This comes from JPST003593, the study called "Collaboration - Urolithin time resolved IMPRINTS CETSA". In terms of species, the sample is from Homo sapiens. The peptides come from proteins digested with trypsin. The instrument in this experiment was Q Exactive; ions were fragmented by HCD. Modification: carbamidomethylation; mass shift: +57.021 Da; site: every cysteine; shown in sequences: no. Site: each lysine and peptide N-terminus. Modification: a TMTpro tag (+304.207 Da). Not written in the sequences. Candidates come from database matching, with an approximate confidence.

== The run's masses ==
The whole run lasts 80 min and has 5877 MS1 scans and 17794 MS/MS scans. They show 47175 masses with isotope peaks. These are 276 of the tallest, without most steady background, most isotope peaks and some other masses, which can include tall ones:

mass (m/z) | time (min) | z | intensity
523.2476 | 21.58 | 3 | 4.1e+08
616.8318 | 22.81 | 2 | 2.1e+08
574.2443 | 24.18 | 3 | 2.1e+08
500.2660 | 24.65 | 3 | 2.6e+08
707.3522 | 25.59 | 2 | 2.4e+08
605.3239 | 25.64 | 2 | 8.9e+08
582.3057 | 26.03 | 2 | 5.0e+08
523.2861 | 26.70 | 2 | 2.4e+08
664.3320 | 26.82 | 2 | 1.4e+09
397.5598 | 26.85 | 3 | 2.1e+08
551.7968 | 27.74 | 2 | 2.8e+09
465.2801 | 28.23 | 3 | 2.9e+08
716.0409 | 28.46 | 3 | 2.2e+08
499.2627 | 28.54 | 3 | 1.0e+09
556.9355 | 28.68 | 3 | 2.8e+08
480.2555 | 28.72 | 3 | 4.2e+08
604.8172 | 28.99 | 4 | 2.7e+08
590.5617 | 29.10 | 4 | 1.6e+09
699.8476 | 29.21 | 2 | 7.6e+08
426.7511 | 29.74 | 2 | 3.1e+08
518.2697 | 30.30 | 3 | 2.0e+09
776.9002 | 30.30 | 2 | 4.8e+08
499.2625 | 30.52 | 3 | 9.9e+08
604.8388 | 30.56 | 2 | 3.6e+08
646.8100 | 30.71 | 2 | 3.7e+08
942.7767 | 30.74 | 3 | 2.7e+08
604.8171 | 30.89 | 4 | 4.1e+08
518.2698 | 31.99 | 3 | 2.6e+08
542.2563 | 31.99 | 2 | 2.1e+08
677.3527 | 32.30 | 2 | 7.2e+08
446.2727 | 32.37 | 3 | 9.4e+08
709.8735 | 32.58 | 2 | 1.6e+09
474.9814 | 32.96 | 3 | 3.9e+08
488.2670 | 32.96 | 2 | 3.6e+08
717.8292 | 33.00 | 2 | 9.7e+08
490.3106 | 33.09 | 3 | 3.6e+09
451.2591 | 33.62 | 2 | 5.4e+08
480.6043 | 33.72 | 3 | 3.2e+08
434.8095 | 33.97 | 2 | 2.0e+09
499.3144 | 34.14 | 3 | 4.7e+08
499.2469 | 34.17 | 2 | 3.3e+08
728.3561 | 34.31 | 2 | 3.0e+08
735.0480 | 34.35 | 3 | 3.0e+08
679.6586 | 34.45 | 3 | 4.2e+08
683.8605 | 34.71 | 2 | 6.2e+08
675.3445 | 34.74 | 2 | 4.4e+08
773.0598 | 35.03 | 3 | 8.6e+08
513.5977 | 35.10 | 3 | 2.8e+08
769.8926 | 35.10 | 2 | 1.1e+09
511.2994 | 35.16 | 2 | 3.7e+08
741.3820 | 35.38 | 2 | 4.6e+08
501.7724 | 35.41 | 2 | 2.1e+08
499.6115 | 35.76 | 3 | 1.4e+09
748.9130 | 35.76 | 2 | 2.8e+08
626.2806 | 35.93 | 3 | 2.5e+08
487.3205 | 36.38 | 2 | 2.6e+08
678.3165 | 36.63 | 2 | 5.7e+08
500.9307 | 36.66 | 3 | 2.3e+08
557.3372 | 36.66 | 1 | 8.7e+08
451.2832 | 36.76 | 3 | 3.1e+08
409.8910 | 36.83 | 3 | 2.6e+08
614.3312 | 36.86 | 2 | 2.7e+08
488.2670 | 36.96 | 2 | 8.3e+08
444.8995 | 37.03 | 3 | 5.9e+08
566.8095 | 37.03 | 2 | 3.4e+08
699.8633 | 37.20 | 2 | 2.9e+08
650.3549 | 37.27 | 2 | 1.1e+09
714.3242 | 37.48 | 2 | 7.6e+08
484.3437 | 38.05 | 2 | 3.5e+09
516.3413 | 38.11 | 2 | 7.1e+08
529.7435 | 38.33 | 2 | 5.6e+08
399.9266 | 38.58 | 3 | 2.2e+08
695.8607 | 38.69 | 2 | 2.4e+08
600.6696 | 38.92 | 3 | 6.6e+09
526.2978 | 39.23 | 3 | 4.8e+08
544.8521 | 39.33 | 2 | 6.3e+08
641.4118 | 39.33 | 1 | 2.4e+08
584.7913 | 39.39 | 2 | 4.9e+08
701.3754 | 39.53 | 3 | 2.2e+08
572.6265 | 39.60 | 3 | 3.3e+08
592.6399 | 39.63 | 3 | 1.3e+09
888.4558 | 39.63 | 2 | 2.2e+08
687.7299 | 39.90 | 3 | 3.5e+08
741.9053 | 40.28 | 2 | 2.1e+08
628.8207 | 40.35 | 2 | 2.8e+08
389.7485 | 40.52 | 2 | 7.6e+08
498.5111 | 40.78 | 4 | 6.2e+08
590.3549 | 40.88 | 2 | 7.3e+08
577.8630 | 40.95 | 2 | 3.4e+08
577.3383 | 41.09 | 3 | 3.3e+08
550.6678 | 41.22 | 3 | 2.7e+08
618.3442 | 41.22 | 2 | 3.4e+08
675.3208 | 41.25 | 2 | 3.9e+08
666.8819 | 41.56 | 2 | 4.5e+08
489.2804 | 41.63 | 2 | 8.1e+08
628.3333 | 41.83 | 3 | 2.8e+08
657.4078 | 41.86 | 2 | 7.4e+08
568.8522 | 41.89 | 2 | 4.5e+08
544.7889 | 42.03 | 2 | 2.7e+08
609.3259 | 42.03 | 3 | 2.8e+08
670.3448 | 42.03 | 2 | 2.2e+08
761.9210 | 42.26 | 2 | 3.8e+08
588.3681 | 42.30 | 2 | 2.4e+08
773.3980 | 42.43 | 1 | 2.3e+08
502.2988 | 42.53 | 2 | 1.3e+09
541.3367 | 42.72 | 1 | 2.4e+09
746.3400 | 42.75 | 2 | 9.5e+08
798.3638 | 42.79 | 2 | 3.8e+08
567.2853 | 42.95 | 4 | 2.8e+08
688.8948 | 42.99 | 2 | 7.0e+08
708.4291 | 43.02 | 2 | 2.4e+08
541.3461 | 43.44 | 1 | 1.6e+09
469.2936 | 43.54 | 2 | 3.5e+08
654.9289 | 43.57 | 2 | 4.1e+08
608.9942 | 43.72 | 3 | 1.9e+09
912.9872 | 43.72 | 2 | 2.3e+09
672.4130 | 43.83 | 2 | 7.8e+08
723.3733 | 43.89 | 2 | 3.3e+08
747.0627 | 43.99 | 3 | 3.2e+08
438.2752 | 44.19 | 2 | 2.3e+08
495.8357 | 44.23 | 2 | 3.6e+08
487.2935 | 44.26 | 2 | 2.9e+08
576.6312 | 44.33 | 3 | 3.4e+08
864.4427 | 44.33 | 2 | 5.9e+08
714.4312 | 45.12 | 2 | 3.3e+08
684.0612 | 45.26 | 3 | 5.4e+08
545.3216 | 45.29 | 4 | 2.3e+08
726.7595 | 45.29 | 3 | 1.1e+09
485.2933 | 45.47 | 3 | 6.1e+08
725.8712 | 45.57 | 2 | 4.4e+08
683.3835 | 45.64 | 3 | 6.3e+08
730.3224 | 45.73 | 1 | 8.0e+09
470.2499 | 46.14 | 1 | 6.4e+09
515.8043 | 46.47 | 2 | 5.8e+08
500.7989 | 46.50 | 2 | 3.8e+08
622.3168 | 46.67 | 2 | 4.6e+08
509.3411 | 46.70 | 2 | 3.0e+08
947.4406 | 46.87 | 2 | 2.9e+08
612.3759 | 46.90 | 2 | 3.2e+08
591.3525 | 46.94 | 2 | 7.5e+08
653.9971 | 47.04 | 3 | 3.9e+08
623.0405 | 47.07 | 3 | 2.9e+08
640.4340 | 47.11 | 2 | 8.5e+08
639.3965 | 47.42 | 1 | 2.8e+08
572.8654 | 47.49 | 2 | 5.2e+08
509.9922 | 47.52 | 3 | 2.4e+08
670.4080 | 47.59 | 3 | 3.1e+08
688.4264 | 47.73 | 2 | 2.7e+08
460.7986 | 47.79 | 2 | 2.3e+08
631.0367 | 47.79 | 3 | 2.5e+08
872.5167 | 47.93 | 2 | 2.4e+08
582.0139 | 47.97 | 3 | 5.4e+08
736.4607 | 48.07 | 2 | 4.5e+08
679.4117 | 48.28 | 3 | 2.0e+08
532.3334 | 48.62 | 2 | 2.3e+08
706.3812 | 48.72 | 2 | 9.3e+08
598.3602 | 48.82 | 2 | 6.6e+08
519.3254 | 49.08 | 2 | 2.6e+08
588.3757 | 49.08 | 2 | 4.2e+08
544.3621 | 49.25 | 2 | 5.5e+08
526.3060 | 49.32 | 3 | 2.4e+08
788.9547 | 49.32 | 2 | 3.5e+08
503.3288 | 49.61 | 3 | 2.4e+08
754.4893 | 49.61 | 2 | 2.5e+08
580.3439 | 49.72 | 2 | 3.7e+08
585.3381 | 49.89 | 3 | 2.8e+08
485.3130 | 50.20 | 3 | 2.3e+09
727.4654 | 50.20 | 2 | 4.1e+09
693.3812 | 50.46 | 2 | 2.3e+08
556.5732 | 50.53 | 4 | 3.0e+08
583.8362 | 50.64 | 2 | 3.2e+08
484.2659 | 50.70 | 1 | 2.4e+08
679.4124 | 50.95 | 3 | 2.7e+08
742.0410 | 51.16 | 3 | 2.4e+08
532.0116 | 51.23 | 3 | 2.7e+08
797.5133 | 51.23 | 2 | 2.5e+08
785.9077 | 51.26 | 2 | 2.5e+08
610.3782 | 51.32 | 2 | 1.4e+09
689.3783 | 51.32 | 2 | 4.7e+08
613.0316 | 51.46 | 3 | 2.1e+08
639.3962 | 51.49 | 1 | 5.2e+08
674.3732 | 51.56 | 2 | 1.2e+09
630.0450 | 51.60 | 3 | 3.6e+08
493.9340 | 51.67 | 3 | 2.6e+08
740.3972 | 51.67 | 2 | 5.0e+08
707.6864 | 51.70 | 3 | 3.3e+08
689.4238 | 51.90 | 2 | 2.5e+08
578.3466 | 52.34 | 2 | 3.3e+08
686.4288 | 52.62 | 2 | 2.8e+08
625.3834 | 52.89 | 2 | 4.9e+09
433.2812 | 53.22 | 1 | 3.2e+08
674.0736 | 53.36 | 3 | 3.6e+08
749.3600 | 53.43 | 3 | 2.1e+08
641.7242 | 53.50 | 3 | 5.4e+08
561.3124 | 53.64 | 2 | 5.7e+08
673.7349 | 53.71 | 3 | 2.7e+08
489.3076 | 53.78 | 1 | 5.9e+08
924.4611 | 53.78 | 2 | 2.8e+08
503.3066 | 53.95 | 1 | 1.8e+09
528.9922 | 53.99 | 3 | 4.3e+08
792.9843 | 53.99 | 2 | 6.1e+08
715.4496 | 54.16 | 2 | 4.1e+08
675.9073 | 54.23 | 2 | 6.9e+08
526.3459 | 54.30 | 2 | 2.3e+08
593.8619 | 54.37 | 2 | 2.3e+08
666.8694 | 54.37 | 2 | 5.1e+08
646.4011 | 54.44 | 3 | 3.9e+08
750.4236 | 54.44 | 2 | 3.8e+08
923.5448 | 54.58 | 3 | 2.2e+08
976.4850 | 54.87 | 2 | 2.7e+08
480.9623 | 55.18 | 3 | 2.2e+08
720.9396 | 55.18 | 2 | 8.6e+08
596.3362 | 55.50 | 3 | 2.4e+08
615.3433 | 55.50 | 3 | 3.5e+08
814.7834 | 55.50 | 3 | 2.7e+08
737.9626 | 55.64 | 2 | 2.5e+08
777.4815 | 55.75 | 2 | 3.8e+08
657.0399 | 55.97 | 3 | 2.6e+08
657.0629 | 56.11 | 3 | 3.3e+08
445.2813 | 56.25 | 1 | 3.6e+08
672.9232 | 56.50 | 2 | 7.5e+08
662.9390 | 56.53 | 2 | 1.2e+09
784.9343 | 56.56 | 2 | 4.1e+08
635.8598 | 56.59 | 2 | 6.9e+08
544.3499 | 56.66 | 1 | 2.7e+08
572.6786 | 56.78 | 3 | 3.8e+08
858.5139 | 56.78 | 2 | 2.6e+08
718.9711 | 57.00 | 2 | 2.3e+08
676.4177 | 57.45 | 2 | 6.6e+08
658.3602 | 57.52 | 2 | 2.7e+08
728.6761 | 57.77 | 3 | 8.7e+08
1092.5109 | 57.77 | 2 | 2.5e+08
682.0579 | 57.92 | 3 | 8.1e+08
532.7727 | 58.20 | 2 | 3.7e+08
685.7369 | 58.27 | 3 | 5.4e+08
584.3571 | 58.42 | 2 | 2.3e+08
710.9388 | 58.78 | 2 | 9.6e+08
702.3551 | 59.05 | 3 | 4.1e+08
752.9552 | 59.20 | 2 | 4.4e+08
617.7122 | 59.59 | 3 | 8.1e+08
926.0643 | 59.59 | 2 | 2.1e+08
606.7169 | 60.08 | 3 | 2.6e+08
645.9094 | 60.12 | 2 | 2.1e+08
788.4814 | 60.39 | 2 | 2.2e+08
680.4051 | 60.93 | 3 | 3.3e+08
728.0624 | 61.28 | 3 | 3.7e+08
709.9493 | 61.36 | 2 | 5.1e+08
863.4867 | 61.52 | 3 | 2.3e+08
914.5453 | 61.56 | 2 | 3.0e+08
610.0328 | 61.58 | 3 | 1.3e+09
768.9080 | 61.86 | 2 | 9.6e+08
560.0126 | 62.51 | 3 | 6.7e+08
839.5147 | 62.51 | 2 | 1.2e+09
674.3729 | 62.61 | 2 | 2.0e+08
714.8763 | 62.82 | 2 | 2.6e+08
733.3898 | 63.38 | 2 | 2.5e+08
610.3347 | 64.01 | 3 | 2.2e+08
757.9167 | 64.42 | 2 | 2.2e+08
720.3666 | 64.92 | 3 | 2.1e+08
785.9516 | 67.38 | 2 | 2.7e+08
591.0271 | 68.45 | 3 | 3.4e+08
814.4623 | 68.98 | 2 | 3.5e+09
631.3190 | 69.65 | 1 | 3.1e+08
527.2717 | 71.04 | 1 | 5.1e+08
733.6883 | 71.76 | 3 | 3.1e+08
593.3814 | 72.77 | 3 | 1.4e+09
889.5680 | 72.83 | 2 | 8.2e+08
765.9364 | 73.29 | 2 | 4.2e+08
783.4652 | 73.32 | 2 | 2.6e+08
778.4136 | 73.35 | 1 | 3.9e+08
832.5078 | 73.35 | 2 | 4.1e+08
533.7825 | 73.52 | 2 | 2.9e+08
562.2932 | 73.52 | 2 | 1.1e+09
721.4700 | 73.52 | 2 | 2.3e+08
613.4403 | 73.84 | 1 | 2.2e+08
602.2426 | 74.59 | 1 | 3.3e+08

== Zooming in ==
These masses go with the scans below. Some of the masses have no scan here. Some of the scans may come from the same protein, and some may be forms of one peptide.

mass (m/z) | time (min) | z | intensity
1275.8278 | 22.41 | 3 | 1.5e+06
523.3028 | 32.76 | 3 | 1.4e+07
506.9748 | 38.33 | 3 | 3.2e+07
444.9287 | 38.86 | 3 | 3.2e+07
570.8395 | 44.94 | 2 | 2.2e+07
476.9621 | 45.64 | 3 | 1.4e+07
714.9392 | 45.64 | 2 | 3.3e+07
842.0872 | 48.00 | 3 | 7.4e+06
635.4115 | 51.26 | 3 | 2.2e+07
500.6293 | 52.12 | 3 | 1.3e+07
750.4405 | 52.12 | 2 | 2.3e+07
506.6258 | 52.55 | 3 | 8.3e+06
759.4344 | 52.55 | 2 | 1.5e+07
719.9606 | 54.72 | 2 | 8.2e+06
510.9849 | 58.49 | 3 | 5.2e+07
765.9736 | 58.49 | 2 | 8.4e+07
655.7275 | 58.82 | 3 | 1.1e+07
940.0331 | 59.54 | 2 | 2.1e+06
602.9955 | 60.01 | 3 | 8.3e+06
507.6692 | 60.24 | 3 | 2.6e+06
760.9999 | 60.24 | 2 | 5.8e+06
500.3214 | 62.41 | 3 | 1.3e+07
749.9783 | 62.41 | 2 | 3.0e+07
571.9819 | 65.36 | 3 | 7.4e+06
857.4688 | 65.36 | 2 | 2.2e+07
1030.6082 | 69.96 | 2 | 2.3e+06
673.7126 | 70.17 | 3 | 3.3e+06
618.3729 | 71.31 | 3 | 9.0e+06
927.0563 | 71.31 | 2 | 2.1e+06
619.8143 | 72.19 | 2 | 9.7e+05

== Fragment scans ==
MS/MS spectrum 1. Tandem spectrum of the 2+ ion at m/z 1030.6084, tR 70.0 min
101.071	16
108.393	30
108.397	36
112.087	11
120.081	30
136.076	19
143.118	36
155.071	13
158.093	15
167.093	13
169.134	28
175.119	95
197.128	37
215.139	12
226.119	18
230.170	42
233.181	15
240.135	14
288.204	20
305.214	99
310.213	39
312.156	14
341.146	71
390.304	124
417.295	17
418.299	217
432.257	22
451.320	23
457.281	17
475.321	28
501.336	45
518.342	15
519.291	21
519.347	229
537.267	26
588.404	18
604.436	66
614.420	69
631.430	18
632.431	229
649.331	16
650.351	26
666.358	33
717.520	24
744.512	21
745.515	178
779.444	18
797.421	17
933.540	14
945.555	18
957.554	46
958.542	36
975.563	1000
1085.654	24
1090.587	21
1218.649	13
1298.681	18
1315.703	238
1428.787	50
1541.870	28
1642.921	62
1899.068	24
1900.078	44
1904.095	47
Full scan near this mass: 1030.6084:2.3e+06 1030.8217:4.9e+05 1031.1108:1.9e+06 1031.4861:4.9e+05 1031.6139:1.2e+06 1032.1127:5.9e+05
Proposed peptides:
- ITIIPQDPVLFSGSLR	0.99
From: Multidrug resistance-associated protein 1 (ABCC1, P33527)
Identified fragments:
m/z 975.563: y9
m/z 1315.703: y12
m/z 519.347: b2
m/z 632.431: b3
m/z 418.299: b1
m/z 745.515: b4
m/z 390.304: a1
m/z 305.214: tag ion
m/z 175.119: y1
m/z 341.146: PQD internal
m/z 614.420: b3-H2O
m/z 604.436: a3
m/z 1642.921: y15
m/z 1428.787: y13
m/z 957.554: y9-H2O
m/z 501.336: b2-H2O
m/z 310.213: PVL internal
m/z 197.128: PV internal
m/z 958.542: y9-NH3
m/z 666.358: y6
m/z 120.081: F immonium
m/z 169.134: PV-CO internal
m/z 1541.870: y14
m/z 650.351: PQDPVL internal
m/z 537.267: PQDPV internal
m/z 717.520: a4
m/z 1085.654: b7
m/z 432.257: y4
m/z 519.291: y5
m/z 1090.587: y10
m/z 288.204: y2
m/z 1298.681: y12-NH3
m/z 226.119: PQ internal
m/z 779.444: y7
m/z 457.281: PVLF internal
m/z 649.331: y6-NH3
m/z 101.071: Q immonium
m/z 158.093: y1-NH3
m/z 312.156: DPV internal
m/z 1218.649: y11
m/z 215.139: TI internal
m/z 112.087: R-NH3 immonium

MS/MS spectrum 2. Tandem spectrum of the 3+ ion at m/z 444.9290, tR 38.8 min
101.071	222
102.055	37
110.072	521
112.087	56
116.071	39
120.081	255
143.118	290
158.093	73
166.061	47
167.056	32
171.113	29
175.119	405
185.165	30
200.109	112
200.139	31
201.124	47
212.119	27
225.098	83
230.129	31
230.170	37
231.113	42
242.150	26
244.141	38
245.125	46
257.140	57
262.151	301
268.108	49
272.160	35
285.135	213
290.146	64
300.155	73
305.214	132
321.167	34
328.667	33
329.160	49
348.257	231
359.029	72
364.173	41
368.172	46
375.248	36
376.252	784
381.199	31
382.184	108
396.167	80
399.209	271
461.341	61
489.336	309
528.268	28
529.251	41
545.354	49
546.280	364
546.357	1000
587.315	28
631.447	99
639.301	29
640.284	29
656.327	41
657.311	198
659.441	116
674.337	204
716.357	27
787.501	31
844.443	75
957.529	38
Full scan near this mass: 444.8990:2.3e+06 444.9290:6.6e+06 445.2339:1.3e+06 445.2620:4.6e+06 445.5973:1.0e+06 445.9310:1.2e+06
Proposed peptides:
- ALGLQFHSR	0.99
From: Mitochondrial import inner membrane translocase subunit TIM44 (TIMM44, O43615)
Identified fragments:
m/z 546.357: b3
m/z 376.252: b1
m/z 110.072: H immonium
m/z 175.119: y1
m/z 546.280: y4
m/z 489.336: b2
m/z 262.151: y2
m/z 143.118: LG-CO internal
m/z 399.209: y3
m/z 120.081: F immonium
m/z 348.257: a1
m/z 101.071: Q immonium
m/z 285.135: FH internal
m/z 674.337: y5
m/z 657.311: y5-NH3
m/z 305.214: tag ion
m/z 659.441: b4
m/z 200.109: y3²⁺
m/z 382.184: y3-NH3
m/z 631.447: a4
m/z 225.098: HS internal
m/z 844.443: y7
m/z 158.093: y1-NH3
m/z 461.341: a2
m/z 257.140: FH-CO internal
m/z 112.087: R-NH3 immonium
m/z 329.160: y5-NH3²⁺
m/z 245.125: y2-NH3
m/z 529.251: y4-NH3
m/z 656.327: y5-H2O
m/z 957.529: y8
m/z 244.141: y2-H2O
m/z 328.667: y5-H2O²⁺
m/z 787.501: b5
m/z 381.199: y3-H2O
m/z 171.113: LG internal
m/z 528.268: y4-H2O
m/z 242.150: LQ internal

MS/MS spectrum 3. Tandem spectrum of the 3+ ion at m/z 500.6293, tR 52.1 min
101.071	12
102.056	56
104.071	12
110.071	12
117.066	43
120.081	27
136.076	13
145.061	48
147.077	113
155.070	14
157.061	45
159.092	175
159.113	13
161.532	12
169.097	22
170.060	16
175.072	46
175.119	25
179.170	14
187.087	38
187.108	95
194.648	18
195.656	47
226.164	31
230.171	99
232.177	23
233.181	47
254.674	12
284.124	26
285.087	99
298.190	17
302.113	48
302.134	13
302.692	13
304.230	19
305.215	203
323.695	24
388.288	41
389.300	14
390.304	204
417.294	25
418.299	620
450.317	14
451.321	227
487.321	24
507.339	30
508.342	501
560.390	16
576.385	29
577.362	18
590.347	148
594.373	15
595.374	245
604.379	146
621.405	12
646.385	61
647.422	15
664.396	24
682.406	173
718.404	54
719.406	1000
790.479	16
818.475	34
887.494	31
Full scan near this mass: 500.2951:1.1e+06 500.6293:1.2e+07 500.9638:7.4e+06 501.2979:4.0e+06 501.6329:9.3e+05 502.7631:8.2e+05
Proposed peptides:
- IWDVSSGK	0.99
From: WD repeat-containing protein 5 (WDR5, P61964)
Identified fragments:
m/z 719.406: b3
m/z 418.299: b1
m/z 508.342: y2
m/z 595.374: y3
m/z 451.321: y1
m/z 390.304: a1
m/z 305.215: tag ion
m/z 159.092: W immonium
m/z 682.406: y4
m/z 604.379: b2
m/z 147.077: SS-CO internal
m/z 187.108: VS internal
m/z 145.061: SG internal
m/z 302.113: WD internal
m/z 175.072: SS internal
m/z 157.061: SS-H2O internal
m/z 117.066: SG-CO internal
m/z 818.475: b4
m/z 226.164: y1²⁺
m/z 887.494: b5-H2O
m/z 576.385: a2
m/z 284.124: DVS-H2O internal
m/z 664.396: y4-H2O
m/z 169.097: VS-H2O internal
m/z 577.362: y3-H2O
m/z 298.190: y3²⁺
m/z 790.479: a4
m/z 159.113: VS-CO internal
m/z 302.134: DVS internal
m/z 254.674: y2²⁺

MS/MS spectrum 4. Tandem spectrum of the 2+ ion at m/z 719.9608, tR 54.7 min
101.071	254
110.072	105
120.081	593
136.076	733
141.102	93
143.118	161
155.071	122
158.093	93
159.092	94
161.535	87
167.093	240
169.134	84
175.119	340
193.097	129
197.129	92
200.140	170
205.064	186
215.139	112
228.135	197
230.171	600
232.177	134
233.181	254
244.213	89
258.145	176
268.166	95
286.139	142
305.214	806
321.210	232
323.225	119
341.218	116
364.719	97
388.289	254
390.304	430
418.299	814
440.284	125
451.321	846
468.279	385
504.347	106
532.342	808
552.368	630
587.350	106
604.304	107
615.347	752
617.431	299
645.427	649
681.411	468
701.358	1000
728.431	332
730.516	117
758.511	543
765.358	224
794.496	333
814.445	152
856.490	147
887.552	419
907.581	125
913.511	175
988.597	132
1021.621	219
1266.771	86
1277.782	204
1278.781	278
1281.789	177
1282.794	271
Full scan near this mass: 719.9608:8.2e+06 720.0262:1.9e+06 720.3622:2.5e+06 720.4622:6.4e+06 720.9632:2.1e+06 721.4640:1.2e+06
Proposed peptides:
- LNLLETK	0.85
- INIIETK	0.10
From: Protein PAT1 homolog 1 (PATL1, Q86TB9) (or a close relative)
Identified fragments (best match):
m/z 451.321: y1
m/z 418.299: b1
m/z 532.342: b2
m/z 305.214: tag ion
m/z 645.427: b3
m/z 552.368: y2
m/z 758.511: b4
m/z 681.411: y3
m/z 390.304: a1
m/z 887.552: b5
m/z 794.496: y4
m/z 617.431: a3
m/z 1021.621: y6
m/z 988.597: b6
m/z 907.581: y5
m/z 730.516: a4
m/z 341.218: NLL internal
m/z 504.347: a2

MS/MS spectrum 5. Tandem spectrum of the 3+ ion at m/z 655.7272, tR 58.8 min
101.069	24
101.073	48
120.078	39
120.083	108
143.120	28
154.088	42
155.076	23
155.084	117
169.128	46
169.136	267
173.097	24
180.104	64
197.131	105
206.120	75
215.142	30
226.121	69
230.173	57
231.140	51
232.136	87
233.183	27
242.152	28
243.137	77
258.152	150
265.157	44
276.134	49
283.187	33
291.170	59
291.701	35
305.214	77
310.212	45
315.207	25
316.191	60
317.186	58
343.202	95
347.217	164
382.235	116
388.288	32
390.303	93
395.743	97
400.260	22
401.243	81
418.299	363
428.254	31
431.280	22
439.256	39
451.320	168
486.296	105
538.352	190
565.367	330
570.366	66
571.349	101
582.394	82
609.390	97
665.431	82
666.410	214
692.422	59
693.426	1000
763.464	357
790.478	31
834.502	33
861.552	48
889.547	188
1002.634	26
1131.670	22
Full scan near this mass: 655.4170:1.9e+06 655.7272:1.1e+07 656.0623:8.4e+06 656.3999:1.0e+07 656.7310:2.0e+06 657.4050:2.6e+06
Proposed peptides:
- IFQPVIEAPGASK	0.99
From: Death-inducer obliterator 1 (DIDO1, Q9BTC0)
Identified fragments:
m/z 693.426: b3
m/z 418.299: b1
m/z 763.464: y5
m/z 565.367: b2
m/z 666.410: y4
m/z 538.352: y2
m/z 889.547: b5
m/z 451.320: y1
m/z 382.235: y5²⁺
m/z 120.083: F immonium
m/z 609.390: y3
m/z 390.303: a1
m/z 665.431: a3
m/z 305.214: tag ion
m/z 276.134: FQ internal
m/z 861.552: a5
m/z 310.212: PVI internal
m/z 439.256: PVIE internal
m/z 834.502: y6
m/z 790.478: b4
m/z 1002.634: b6
m/z 1131.670: b7

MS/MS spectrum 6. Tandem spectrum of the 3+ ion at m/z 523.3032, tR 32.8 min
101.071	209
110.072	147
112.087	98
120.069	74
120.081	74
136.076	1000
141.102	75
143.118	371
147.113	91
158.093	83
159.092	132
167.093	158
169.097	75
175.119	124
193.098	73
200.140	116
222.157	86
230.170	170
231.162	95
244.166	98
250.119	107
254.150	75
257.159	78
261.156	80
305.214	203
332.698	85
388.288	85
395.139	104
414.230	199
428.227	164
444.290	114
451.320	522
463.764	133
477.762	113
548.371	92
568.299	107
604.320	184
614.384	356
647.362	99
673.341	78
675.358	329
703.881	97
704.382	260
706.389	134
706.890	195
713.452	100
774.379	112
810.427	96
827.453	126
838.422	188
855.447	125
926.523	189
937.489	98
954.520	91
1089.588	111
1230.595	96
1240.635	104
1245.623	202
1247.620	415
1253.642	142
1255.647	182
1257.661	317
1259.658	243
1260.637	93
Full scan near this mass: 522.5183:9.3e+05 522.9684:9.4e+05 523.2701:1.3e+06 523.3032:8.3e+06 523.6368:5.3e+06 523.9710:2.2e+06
Proposed peptides:
- RCAYVYK	0.98
From: Large ribosomal subunit protein eL33 (RPL35A, P18077)
Identified fragments:
m/z 136.076: Y immonium
m/z 451.320: y1
m/z 614.384: y2
m/z 675.358: b3-NH3
m/z 305.214: tag ion
m/z 926.523: a5
m/z 838.422: b4-NH3
m/z 604.320: b2-NH3
m/z 428.227: b4²⁺
m/z 827.453: a4
m/z 855.447: b4
m/z 477.762: b5²⁺
m/z 395.139: CAY internal
m/z 713.452: y3
m/z 112.087: R-NH3 immonium
m/z 937.489: b5-NH3
m/z 231.162: b1²⁺
m/z 954.520: b5

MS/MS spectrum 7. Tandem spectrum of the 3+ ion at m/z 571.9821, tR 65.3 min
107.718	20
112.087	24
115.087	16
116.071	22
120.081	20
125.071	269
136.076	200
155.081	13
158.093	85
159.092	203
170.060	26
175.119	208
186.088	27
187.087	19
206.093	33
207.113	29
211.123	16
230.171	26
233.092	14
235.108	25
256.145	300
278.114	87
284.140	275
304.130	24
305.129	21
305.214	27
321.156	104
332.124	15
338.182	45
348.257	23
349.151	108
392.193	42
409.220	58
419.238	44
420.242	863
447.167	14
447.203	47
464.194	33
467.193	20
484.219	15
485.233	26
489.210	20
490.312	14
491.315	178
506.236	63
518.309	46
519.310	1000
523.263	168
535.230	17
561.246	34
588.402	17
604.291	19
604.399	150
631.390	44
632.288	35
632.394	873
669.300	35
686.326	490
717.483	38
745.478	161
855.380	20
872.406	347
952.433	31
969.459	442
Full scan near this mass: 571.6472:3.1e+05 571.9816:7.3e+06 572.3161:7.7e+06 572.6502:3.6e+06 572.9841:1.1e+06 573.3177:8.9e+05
Proposed peptides:
- DVLLPWYNAYR	0.99
From: Isoleucine--tRNA ligase, cytoplasmic (IARS1, P41252)
Identified fragments:
m/z 519.310: b2
m/z 632.394: b3
m/z 420.242: b1
m/z 686.326: y5
m/z 969.459: y7
m/z 872.406: y6
m/z 256.145: PW-CO internal
m/z 284.140: PW internal
m/z 175.119: y1
m/z 159.092: W immonium
m/z 136.076: Y immonium
m/z 491.315: a2
m/z 523.263: y4
m/z 745.478: b4
m/z 604.399: a3
m/z 349.151: YNA internal
m/z 321.156: y2-NH3
m/z 278.114: YN internal
m/z 158.093: y1-NH3
m/z 506.236: y4-NH3
m/z 409.220: y3
m/z 447.203: PWY internal
m/z 338.182: y2
m/z 392.193: y3-NH3
m/z 717.483: a4
m/z 632.288: PWYNA internal
m/z 669.300: y5-NH3
m/z 561.246: PWYN internal
m/z 464.194: WYN internal
m/z 952.433: y7-NH3
m/z 207.113: AY-CO internal
m/z 305.214: tag ion
m/z 186.088: NA internal
m/z 485.233: y7²⁺
m/z 235.108: AY internal
m/z 112.087: R-NH3 immonium
m/z 855.380: y6-NH3
m/z 535.230: WYNA internal

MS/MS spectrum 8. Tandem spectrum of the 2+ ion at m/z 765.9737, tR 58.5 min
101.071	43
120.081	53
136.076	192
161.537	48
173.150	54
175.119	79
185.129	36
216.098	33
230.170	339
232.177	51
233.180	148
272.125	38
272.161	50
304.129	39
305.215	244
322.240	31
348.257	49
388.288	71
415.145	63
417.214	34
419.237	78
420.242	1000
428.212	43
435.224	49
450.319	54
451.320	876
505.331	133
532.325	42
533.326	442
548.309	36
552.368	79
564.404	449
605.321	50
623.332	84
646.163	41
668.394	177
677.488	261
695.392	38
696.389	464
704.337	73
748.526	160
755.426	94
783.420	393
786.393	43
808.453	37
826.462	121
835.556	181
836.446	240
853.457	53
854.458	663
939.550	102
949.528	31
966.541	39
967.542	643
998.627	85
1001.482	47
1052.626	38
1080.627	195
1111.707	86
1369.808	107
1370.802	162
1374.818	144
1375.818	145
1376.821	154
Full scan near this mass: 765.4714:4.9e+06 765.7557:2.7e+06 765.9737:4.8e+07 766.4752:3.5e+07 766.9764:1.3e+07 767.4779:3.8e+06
Proposed peptides:
- DLYSALIK	0.99
From: CAAX prenyl protease 1 homolog (ZMPSTE24, O75844)
Identified fragments:
m/z 420.242: b1
m/z 451.320: y1
m/z 854.458: b5
m/z 967.542: b6
m/z 696.389: b3
m/z 564.404: y2
m/z 533.326: b2
m/z 783.420: b4
m/z 677.488: y3
m/z 305.215: tag ion
m/z 836.446: b5-H2O
m/z 1080.627: b7
m/z 136.076: Y immonium
m/z 835.556: y5
m/z 668.394: a3
m/z 748.526: y4
m/z 505.331: a2
m/z 826.462: a5
m/z 939.550: a6
m/z 755.426: a4
m/z 1111.707: y7
m/z 998.627: y6
m/z 272.161: SAL internal
m/z 435.224: LYSA internal
m/z 1052.626: a7
m/z 185.129: AL internal
m/z 949.528: b6-H2O

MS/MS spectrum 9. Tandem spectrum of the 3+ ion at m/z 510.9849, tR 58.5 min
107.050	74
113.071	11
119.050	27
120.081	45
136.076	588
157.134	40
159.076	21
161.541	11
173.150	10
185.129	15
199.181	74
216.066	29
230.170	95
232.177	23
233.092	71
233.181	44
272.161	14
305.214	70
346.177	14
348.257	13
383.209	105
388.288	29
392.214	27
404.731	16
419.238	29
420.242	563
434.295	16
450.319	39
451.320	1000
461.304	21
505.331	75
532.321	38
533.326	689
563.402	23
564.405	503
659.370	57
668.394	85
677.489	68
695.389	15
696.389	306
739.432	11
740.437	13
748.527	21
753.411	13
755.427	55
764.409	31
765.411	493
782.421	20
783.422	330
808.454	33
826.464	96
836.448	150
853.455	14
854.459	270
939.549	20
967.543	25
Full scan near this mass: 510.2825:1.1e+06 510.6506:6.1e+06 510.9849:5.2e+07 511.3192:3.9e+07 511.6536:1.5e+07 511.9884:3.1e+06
The same neutral mass as scan 8, in a different charge state and at about the same time. Shared peaks include that scan's b3, b4, b5, b6, y1, y2, y3 and y4.
Proposed peptides:
- DLYSALIK	0.99
From: CAAX prenyl protease 1 homolog (ZMPSTE24, O75844)
Identified fragments:
m/z 451.320: y1
m/z 533.326: b2
m/z 136.076: Y immonium
m/z 420.242: b1
m/z 564.405: y2
m/z 765.411: b4-H2O
m/z 783.422: b4
m/z 696.389: b3
m/z 854.459: b5
m/z 836.448: b5-H2O
m/z 826.464: a5
m/z 668.394: a3
m/z 505.331: a2
m/z 305.214: tag ion
m/z 677.489: y3
m/z 755.427: a4
m/z 157.134: AL-CO internal
m/z 967.543: b6
m/z 159.076: SA internal
m/z 748.527: y4
m/z 939.549: a6
m/z 434.295: y1-NH3
m/z 185.129: AL internal
m/z 272.161: SAL internal

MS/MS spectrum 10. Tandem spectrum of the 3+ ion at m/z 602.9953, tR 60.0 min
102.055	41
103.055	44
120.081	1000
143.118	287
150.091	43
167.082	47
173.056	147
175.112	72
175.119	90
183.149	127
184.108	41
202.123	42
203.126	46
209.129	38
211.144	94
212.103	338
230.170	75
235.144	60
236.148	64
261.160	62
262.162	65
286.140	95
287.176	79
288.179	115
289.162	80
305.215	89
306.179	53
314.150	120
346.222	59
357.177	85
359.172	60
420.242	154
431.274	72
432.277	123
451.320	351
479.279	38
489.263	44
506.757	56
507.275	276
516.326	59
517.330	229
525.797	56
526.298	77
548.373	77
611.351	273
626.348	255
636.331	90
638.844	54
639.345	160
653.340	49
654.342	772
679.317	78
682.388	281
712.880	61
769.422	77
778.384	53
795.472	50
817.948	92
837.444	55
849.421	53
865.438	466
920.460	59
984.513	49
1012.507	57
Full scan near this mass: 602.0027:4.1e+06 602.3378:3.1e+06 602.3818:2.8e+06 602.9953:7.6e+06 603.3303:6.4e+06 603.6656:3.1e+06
Proposed peptides:
- DSFPNFLACK	0.99
From: NADH dehydrogenase [ubiquinone] 1 beta subcomplex subunit 7 (NDUFB7, P17568)
Identified fragments:
m/z 120.081: F immonium
m/z 654.342: b3
m/z 865.438: b5
m/z 451.320: y1
m/z 212.103: PN internal
m/z 682.388: y3
m/z 507.275: b2
m/z 611.351: y2
m/z 626.348: a3
m/z 420.242: b1
m/z 636.331: b3-H2O
m/z 305.215: tag ion
m/z 261.160: FL internal
m/z 359.172: FPN internal
m/z 1012.507: b6
m/z 837.444: a5
m/z 306.179: y2²⁺
m/z 795.472: y4
m/z 984.513: a6
m/z 489.263: b2-H2O
m/z 184.108: PN-CO internal
m/z 479.279: a2

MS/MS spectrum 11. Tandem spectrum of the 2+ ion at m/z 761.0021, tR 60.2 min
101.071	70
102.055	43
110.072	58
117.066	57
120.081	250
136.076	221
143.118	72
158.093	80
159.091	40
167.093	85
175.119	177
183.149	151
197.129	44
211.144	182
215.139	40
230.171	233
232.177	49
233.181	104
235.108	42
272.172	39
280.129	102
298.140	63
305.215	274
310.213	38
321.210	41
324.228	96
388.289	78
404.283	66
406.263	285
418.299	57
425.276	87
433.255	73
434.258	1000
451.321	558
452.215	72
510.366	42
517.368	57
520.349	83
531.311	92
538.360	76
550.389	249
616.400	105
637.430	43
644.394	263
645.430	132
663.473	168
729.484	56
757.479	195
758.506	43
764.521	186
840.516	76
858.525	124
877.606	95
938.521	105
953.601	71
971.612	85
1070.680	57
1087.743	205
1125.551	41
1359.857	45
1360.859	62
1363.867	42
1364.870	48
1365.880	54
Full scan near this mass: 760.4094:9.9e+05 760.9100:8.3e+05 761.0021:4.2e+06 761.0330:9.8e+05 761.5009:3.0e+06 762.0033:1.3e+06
Proposed peptides:
- EPLLTLVK	0.99
From: 26S proteasome non-ATPase regulatory subunit 2 (PSMD2, Q13200)
Identified fragments:
m/z 434.258: b1
m/z 451.321: y1
m/z 406.263: a1
m/z 305.215: tag ion
m/z 644.394: b3
m/z 550.389: y2
m/z 1087.743: y7
m/z 757.479: b4
m/z 764.521: y4
m/z 211.144: PL internal
m/z 663.473: y3
m/z 183.149: PL-CO internal
m/z 858.525: b5
m/z 616.400: a3
m/z 324.228: PLL internal
m/z 877.606: y5
m/z 531.311: b2
m/z 425.276: PLLT internal
m/z 971.612: b6
m/z 538.360: PLLTL internal
m/z 840.516: b5-H2O
m/z 953.601: b6-H2O
m/z 1070.680: b7
m/z 729.484: a4
m/z 197.129: LT-H2O internal
m/z 637.430: PLLTLV internal
m/z 102.055: E immonium
m/z 215.139: LT internal

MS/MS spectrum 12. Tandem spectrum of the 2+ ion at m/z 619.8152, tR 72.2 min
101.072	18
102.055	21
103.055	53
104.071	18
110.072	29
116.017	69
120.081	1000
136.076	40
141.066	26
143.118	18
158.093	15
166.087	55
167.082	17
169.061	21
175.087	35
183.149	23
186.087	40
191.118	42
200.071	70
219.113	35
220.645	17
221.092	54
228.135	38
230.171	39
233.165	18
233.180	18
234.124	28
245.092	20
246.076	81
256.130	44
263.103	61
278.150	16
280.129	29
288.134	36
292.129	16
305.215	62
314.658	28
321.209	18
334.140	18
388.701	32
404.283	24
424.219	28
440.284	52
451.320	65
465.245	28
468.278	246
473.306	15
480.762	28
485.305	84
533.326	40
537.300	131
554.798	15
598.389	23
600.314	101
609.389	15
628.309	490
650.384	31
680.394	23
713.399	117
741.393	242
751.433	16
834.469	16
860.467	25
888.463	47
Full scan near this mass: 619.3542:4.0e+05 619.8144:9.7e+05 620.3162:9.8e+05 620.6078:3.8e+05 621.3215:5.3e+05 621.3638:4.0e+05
Proposed peptides:
- YCIFANF	0.99
From: WD repeat-containing protein 5 (WDR5, P61964) (or a close relative)
Identified fragments:
m/z 120.081: F immonium
m/z 628.309: b2
m/z 468.278: b1
m/z 741.393: b3
m/z 713.399: a3
m/z 600.314: a2
m/z 305.215: tag ion
m/z 263.103: y2-NH3
m/z 166.087: y1
m/z 440.284: a1
m/z 888.463: b4
m/z 191.118: FA-CO internal
m/z 136.076: Y immonium
m/z 186.087: AN internal
m/z 219.113: FA internal
m/z 280.129: y2
m/z 860.467: a4
m/z 334.140: y3-NH3
m/z 158.093: AN-CO internal

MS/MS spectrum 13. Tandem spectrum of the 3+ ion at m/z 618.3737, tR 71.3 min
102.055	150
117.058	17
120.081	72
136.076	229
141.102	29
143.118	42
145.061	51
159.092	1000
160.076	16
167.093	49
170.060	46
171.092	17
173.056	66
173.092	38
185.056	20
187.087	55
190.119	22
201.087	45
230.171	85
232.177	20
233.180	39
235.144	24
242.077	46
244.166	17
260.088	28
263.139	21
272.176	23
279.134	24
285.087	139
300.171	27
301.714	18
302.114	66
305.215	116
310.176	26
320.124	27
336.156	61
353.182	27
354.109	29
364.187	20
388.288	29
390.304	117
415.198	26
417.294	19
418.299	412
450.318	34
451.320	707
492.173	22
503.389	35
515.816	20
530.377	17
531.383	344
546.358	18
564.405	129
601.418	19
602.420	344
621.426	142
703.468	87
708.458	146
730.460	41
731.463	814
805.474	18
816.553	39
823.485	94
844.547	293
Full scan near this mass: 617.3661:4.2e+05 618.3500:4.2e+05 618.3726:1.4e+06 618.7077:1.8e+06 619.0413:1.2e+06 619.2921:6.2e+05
Proposed peptides:
- LIAELWDSGIK	0.99
From: Histidine--tRNA ligase, mitochondrial (HARS2, P49590)
Identified fragments:
m/z 159.092: W immonium
m/z 731.463: b4
m/z 451.320: y1
m/z 418.299: b1
m/z 531.383: b2
m/z 602.420: b3
m/z 844.547: b5
m/z 102.055: E immonium
m/z 708.458: y4
m/z 621.426: y3
m/z 564.405: y2
m/z 390.304: a1
m/z 305.215: tag ion
m/z 823.485: y5
m/z 703.468: a4
m/z 302.114: WD internal
m/z 145.061: SG internal
m/z 242.077: DSG-H2O internal
m/z 201.087: AE internal
m/z 816.553: a5
m/z 173.092: AE-CO internal
m/z 503.389: a2
m/z 260.088: DSG internal
m/z 300.171: LW internal
m/z 415.198: LWD internal
m/z 272.176: LW-CO internal
m/z 805.474: y5-H2O

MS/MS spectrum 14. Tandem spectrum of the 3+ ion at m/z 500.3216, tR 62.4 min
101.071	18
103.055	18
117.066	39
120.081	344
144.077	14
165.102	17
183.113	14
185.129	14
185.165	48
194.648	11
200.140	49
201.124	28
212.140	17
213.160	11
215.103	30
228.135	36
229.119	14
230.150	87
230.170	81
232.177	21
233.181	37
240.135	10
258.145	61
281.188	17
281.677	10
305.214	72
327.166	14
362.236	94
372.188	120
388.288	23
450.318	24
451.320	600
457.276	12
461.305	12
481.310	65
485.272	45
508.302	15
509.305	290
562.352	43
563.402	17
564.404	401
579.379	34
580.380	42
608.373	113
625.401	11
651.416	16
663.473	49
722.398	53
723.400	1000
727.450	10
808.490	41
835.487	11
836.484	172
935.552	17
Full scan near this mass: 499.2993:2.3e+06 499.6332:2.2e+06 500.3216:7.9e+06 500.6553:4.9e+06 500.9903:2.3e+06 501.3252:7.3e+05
Proposed peptides:
- GFVDLVIK	0.99
From: NADH-cytochrome b5 reductase 3 (CYB5R3, P00387)
Identified fragments:
m/z 723.400: b4
m/z 451.320: y1
m/z 564.404: y2
m/z 120.081: F immonium
m/z 509.305: b2
m/z 836.484: b5
m/z 608.373: b3
m/z 362.236: b1
m/z 305.214: tag ion
m/z 481.310: a2
m/z 663.473: y3
m/z 185.165: LV-CO internal
m/z 580.380: a3
m/z 808.490: a5
m/z 215.103: VD internal
m/z 201.124: DL-CO internal
m/z 935.552: b6
m/z 229.119: DL internal
m/z 213.160: LV internal

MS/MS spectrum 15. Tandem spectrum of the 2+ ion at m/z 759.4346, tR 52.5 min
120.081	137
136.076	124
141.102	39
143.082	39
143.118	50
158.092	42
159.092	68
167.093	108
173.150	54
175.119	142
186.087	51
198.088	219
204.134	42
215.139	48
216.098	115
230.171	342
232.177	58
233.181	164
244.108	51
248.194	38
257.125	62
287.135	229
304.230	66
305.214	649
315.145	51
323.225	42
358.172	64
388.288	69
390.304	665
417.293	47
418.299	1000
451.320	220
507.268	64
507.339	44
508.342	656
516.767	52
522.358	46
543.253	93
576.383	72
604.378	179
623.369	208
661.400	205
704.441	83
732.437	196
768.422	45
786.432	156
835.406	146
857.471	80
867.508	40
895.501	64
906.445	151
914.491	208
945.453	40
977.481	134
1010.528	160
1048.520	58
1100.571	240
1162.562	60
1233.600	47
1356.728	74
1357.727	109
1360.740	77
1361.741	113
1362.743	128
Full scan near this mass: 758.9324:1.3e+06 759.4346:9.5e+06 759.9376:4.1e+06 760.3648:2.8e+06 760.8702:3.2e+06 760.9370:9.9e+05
Proposed peptides:
- IWGAYDGK	0.99
From: WD repeat-containing protein 5 (WDR5, P61964) (or a close relative)
Identified fragments:
m/z 418.299: b1
m/z 390.304: a1
m/z 508.342: y2
m/z 305.214: tag ion
m/z 1100.571: y7
m/z 451.320: y1
m/z 623.369: y3
m/z 914.491: y6
m/z 661.400: b3
m/z 732.437: b4
m/z 604.378: b2
m/z 1010.528: b6
m/z 786.432: y4
m/z 136.076: Y immonium
m/z 704.441: a4
m/z 857.471: y5
m/z 576.383: a2
m/z 159.092: W immonium
m/z 895.501: b5
m/z 315.145: WGA internal
m/z 244.108: WG internal
m/z 768.422: y4-H2O
m/z 867.508: a5

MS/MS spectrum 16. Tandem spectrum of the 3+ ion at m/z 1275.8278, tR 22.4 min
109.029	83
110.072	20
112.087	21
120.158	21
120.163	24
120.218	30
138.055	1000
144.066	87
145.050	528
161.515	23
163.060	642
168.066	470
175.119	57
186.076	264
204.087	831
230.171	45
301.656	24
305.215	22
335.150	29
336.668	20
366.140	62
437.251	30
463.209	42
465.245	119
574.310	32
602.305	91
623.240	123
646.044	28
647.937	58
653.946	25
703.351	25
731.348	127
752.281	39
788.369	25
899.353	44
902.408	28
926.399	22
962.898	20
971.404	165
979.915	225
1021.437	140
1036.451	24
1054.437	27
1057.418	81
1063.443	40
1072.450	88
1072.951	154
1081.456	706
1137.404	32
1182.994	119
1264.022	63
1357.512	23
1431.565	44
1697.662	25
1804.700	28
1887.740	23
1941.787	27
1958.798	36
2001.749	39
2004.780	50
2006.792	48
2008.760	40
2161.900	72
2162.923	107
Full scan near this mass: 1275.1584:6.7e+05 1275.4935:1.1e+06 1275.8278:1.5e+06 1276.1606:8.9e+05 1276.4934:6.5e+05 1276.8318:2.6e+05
Proposed peptides:
- CHEGN(+1864.63)GTFECGACR as its M+2 isotope	0.90
From: Integrin beta-1 (ITGB1, P05556)
Identified fragments:
m/z 138.055: HexNAc fragment
m/z 204.087: HexNAc
m/z 1081.456: Y1²⁺
m/z 168.066: HexNAc-2H2O
m/z 186.076: HexNAc-H2O
m/z 979.915: Y0²⁺
m/z 731.348: b3
m/z 623.240: y5
m/z 465.245: b1
m/z 1182.994: Y2²⁺
m/z 602.305: b2
m/z 144.066: HexNAc fragment
m/z 1057.418: y9
m/z 2161.900: Y1
m/z 1264.022: Y3²⁺
m/z 366.140: HexHexNAc
m/z 175.119: y1
m/z 899.353: y7
m/z 463.209: y4
m/z 752.281: y6
m/z 574.310: a2
m/z 437.251: a1
m/z 335.150: y2
m/z 902.408: b5
m/z 788.369: b4
m/z 703.351: a3
m/z 301.656: b2²⁺
m/z 305.215: tag ion
m/z 112.087: R-NH3 immonium
m/z 110.072: H immonium

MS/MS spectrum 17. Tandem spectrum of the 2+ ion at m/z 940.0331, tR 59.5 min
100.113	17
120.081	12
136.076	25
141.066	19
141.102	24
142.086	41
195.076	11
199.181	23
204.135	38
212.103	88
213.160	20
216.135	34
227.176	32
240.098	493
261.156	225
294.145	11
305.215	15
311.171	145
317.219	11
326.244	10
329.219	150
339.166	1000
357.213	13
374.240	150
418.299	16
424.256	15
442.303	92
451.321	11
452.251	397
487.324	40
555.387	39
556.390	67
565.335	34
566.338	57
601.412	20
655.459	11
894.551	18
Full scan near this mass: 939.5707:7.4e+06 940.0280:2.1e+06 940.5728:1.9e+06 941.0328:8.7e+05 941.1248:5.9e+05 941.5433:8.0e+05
Proposed peptides:
- ISFSNIISDM(+15.99)K	0.60
From: Small ribosomal subunit protein mS31 (MRPS31, Q92665), if the peptide is right
Identified fragments:
m/z 487.324: b2-H2O
m/z 418.299: b1
m/z 305.215: tag ion
m/z 120.081: F immonium
m/z 451.321: y1

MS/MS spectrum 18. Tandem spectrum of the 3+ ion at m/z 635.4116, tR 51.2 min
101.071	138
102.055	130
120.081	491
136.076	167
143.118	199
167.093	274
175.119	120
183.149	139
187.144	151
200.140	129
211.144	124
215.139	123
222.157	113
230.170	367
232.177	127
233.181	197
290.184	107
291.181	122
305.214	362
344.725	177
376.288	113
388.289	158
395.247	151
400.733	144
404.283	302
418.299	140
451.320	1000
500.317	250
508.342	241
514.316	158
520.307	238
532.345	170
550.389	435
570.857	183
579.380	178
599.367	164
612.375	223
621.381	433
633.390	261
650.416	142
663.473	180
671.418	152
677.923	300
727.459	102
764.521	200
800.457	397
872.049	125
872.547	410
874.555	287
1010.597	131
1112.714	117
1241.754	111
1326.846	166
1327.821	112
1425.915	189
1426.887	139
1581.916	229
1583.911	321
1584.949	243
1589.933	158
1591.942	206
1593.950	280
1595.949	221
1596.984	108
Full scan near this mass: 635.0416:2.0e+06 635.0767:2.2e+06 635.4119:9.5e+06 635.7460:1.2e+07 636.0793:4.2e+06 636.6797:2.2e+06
Relative to scan 11, this peptide measures about 383.22 Da heavier. The peaks in common include scan 11's y1, y2, y3 and y4. Shifted by that mass: scan 11's b5 to 1241.754 (b8 here).
Proposed peptides:
- VQREPLLTLVK	0.99
From: 26S proteasome non-ATPase regulatory subunit 2 (PSMD2, Q13200)
Identified fragments:
m/z 451.320: y1
m/z 550.389: y2
m/z 621.381: b8²⁺
m/z 800.457: b4-NH3
m/z 305.214: tag ion
m/z 404.283: b1
m/z 677.923: b9²⁺
m/z 612.375: b8-H2O²⁺
m/z 764.521: y4
m/z 570.857: b7²⁺
m/z 663.473: y3
m/z 344.725: b3²⁺
m/z 532.345: b2
m/z 514.316: b6²⁺
m/z 671.418: b3-NH3
m/z 400.733: b4-NH3²⁺
m/z 101.071: Q immonium
m/z 1010.597: b6-NH3
m/z 102.055: E immonium
m/z 376.288: a1
m/z 1241.754: b8
m/z 727.459: b10²⁺

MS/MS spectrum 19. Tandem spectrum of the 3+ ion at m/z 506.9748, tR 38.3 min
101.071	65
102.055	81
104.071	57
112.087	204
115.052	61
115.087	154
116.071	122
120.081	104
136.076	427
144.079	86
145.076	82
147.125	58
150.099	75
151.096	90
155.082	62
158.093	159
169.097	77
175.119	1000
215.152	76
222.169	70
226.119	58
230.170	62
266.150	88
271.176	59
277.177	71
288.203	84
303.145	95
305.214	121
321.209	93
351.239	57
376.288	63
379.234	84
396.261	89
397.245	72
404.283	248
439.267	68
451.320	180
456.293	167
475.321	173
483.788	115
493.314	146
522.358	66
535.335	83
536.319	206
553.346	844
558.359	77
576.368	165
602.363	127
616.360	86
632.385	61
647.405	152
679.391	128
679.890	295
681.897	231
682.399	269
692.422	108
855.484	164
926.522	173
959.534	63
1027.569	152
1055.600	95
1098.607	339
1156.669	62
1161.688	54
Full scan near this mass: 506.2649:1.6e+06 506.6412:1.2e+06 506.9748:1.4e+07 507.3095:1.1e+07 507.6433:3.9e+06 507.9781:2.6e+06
Proposed peptides:
- VATAYRPPALR	0.99
From: Eukaryotic translation initiation factor 2A (EIF2A, Q9BY44)
Identified fragments:
m/z 175.119: y1
m/z 553.346: y5
m/z 136.076: Y immonium
m/z 1098.607: y10-NH3
m/z 404.283: b1
m/z 536.319: y5-NH3
m/z 112.087: R-NH3 immonium
m/z 926.522: y8-NH3
m/z 475.321: b2
m/z 456.293: y4
m/z 576.368: b3
m/z 855.484: y7-NH3
m/z 158.093: y1-NH3
m/z 647.405: b4
m/z 1027.569: y9-NH3
m/z 305.214: tag ion
m/z 483.788: b6²⁺
m/z 692.422: y6-NH3
m/z 266.150: PPA internal
m/z 616.360: b9²⁺
m/z 379.234: PPAL internal
m/z 288.203: y2
m/z 169.097: PA internal
m/z 558.359: b3-H2O
m/z 277.177: y5²⁺
m/z 439.267: y4-NH3
m/z 376.288: a1
m/z 271.176: y2-NH3

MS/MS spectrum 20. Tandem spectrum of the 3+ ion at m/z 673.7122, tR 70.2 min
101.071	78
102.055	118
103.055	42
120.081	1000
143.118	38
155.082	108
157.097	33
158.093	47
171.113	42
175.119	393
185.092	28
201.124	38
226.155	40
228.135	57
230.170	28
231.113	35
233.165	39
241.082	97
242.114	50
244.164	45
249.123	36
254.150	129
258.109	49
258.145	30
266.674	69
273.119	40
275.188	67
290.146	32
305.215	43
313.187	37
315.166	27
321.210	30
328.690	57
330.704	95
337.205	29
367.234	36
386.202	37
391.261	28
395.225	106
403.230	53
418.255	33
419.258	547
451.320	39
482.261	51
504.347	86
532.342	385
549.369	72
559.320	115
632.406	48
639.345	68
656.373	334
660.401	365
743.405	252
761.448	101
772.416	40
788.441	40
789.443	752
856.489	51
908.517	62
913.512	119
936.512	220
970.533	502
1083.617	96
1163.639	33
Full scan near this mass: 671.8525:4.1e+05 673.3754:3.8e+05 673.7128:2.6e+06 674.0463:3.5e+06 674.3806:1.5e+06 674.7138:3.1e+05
Proposed peptides:
- NLQEFLGGLSPGVLDR	0.99
From: General transcription factor IIH subunit 4 (GTF2H4, Q92759)
Identified fragments:
m/z 120.081: F immonium
m/z 789.443: b4
m/z 419.258: b1
m/z 970.533: y10
m/z 175.119: y1
m/z 532.342: b2
m/z 660.401: b3
m/z 656.373: y6
m/z 743.405: y7
m/z 936.512: b5
m/z 254.150: PGV internal
m/z 913.512: y9
m/z 102.055: E immonium
m/z 559.320: y5
m/z 155.082: PG internal
m/z 761.448: a4
m/z 1083.617: y11
m/z 504.347: a2
m/z 101.071: Q immonium
m/z 639.345: y6-NH3
m/z 908.517: a5
m/z 228.135: LGG internal
m/z 328.690: y6²⁺
m/z 403.230: y3
m/z 482.261: PGVLD internal
m/z 856.489: y8
m/z 242.114: SPG internal
m/z 258.109: QE internal
m/z 632.406: a3
m/z 158.093: y1-NH3
m/z 305.215: tag ion
m/z 171.113: LG internal
m/z 772.416: b4-NH3
m/z 273.119: y2-NH3
m/z 143.118: LG-CO internal
m/z 201.124: LS internal
m/z 386.202: y3-NH3
m/z 367.234: PGVL internal
m/z 1163.639: b8
m/z 157.097: GV internal
m/z 290.146: y2
m/z 258.145: GLS internal
m/z 185.092: SP internal
m/z 391.261: a1
m/z 315.166: GGLS internal

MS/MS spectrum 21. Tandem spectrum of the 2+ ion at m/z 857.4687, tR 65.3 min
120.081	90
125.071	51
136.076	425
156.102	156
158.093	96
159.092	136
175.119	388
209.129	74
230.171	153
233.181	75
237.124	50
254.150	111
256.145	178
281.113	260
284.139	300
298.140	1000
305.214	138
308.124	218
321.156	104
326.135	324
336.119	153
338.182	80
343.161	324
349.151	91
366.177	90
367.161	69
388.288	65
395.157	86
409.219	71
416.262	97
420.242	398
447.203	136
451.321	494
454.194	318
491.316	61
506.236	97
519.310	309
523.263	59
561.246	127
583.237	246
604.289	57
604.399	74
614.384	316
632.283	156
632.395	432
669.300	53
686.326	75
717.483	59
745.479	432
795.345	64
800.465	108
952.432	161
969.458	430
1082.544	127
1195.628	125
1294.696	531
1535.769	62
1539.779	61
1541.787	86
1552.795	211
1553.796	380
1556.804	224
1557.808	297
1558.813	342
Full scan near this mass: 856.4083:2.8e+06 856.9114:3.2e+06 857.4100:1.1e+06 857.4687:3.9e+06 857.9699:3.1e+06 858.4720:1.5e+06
The same neutral mass as scan 7, in a different charge state and at about the same time. Shared peaks include scan 7's b3, b4, y1, y2, y3, y4, y5 and y7.
Proposed peptides:
- DVLLPWYNAYR	0.99
From: Isoleucine--tRNA ligase, cytoplasmic (IARS1, P41252)
Identified fragments:
m/z 1294.696: y10
m/z 632.395: b3
m/z 745.479: b4
m/z 969.458: y7
m/z 136.076: Y immonium
m/z 420.242: b1
m/z 175.119: y1
m/z 614.384: b3-H2O
m/z 519.310: b2
m/z 952.432: y7-NH3
m/z 632.283: PWYNA internal
m/z 305.214: tag ion
m/z 159.092: W immonium
m/z 447.203: PWY internal
m/z 1082.544: y8
m/z 561.246: PWYN internal
m/z 1195.628: y9
m/z 321.156: y2-NH3
m/z 506.236: y4-NH3
m/z 158.093: y1-NH3
m/z 349.151: YNA internal
m/z 338.182: y2
m/z 686.326: y5
m/z 604.399: a3
m/z 409.219: y3
m/z 795.345: PWYNAY internal
m/z 491.316: a2
m/z 523.263: y4
m/z 717.483: a4
m/z 669.300: y5-NH3

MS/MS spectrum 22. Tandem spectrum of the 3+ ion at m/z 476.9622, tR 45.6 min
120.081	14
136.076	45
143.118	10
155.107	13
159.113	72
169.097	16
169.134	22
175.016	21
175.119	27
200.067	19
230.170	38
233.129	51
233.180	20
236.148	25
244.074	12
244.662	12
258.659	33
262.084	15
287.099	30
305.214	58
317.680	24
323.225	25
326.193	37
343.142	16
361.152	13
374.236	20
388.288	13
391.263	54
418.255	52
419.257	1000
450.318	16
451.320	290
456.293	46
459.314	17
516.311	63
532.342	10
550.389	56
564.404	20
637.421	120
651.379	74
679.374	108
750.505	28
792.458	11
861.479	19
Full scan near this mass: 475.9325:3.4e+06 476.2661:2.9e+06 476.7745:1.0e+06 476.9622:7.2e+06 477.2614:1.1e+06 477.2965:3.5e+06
Proposed peptides:
- NPYLSVK	0.99
From: Small ribosomal subunit protein mS31 (MRPS31, Q92665)
Identified fragments:
m/z 419.257: b1
m/z 451.320: y1
m/z 637.421: y3
m/z 679.374: b3
m/z 651.379: a3
m/z 516.311: b2
m/z 305.214: tag ion
m/z 550.389: y2
m/z 391.263: a1
m/z 136.076: Y immonium
m/z 750.505: y4
m/z 861.479: b5-H2O
m/z 792.458: b4

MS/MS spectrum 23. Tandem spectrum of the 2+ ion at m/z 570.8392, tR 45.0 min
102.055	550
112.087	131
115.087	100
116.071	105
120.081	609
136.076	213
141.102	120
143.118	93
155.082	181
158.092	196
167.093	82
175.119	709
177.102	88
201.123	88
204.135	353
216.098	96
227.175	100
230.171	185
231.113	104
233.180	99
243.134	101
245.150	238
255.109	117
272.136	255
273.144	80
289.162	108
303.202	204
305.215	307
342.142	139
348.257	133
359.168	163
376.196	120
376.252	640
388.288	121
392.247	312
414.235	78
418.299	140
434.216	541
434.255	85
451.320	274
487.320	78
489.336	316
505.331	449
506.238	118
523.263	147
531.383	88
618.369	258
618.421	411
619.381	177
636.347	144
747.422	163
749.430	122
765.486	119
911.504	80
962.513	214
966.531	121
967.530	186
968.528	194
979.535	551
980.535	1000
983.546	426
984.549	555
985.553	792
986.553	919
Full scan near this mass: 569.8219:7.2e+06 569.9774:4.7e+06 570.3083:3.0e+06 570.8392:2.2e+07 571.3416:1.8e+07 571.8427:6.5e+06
Proposed peptides:
- SILFSNR	0.99
From: Tetratricopeptide repeat protein 1 (TTC1, Q99614)
Identified fragments:
m/z 175.119: y1
m/z 120.081: F immonium
m/z 505.331: b2
m/z 618.421: b3
m/z 392.247: b1
m/z 305.215: tag ion
m/z 272.136: y2-NH3
m/z 158.092: y1-NH3
m/z 359.168: y3-NH3
m/z 523.263: y4
m/z 636.347: y5
m/z 112.087: R-NH3 immonium
m/z 749.430: y6
m/z 376.196: y3
m/z 765.486: b4
m/z 506.238: y4-NH3
m/z 289.162: y2
m/z 487.320: b2-H2O

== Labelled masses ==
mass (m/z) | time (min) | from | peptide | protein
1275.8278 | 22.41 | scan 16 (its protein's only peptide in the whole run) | CHEGN(+1864.63)GTFECGACR as its M+2 isotope | ITGB1 (rests on one peptide)
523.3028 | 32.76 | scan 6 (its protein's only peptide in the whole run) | RCAYVYK | RPL35A (rests on one peptide)
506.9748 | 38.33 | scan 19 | VATAYRPPALR | EIF2A
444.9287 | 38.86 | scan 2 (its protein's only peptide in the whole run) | ALGLQFHSR | TIMM44 (rests on one peptide)
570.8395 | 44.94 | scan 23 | SILFSNR | TTC1
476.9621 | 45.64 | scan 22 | NPYLSVK | MRPS31
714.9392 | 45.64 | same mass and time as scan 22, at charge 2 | NPYLSVK | MRPS31
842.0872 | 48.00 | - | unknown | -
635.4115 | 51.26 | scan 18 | VQREPLLTLVK | PSMD2
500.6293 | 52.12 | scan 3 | IWDVSSGK | WDR5
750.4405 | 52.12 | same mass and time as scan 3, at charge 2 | IWDVSSGK | WDR5
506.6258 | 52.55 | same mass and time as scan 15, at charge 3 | IWGAYDGK | WDR5 (or a close relative)
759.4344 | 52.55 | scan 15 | IWGAYDGK | WDR5 (or a close relative)
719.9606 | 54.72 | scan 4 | LNLLETK | PATL1 (or a close relative)
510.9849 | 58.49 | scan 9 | DLYSALIK | ZMPSTE24
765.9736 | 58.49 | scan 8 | DLYSALIK | ZMPSTE24
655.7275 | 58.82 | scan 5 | IFQPVIEAPGASK | DIDO1
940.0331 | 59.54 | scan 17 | ISFSNIISDM(+15.99)K (uncertain) | MRPS31, if the peptide is right
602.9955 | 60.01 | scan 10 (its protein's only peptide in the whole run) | DSFPNFLACK | NDUFB7 (rests on one peptide)
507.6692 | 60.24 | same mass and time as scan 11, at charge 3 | EPLLTLVK | PSMD2
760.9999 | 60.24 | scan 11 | EPLLTLVK | PSMD2
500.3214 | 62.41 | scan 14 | GFVDLVIK | CYB5R3
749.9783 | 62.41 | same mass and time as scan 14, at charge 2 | GFVDLVIK | CYB5R3
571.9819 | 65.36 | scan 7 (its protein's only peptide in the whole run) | DVLLPWYNAYR | IARS1 (rests on one peptide)
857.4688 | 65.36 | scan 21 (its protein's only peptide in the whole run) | DVLLPWYNAYR | IARS1 (rests on one peptide)
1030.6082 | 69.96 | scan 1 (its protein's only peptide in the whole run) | ITIIPQDPVLFSGSLR | ABCC1 (rests on one peptide)
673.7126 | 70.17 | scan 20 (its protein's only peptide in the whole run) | NLQEFLGGLSPGVLDR | GTF2H4 (rests on one peptide)
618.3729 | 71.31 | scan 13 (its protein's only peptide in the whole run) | LIAELWDSGIK | HARS2 (rests on one peptide)
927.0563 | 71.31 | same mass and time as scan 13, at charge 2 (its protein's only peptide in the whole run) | LIAELWDSGIK | HARS2 (rests on one peptide)
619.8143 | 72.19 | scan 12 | YCIFANF | WDR5 (or a close relative)

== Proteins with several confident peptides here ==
- Scans 3, 12 and 15: 3 peptides of WD repeat-containing protein 5 (WDR5, P61964). These scans cover residues 71-78, 113-120 and 260-266 of its 334 residues. 2 of the peptides could also come from a close relative.
- Scans 11 and 18: 2 peptides of 26S proteasome non-ATPase regulatory subunit 2 (PSMD2, Q13200). These scans cover residues 179-189 of its 908 residues.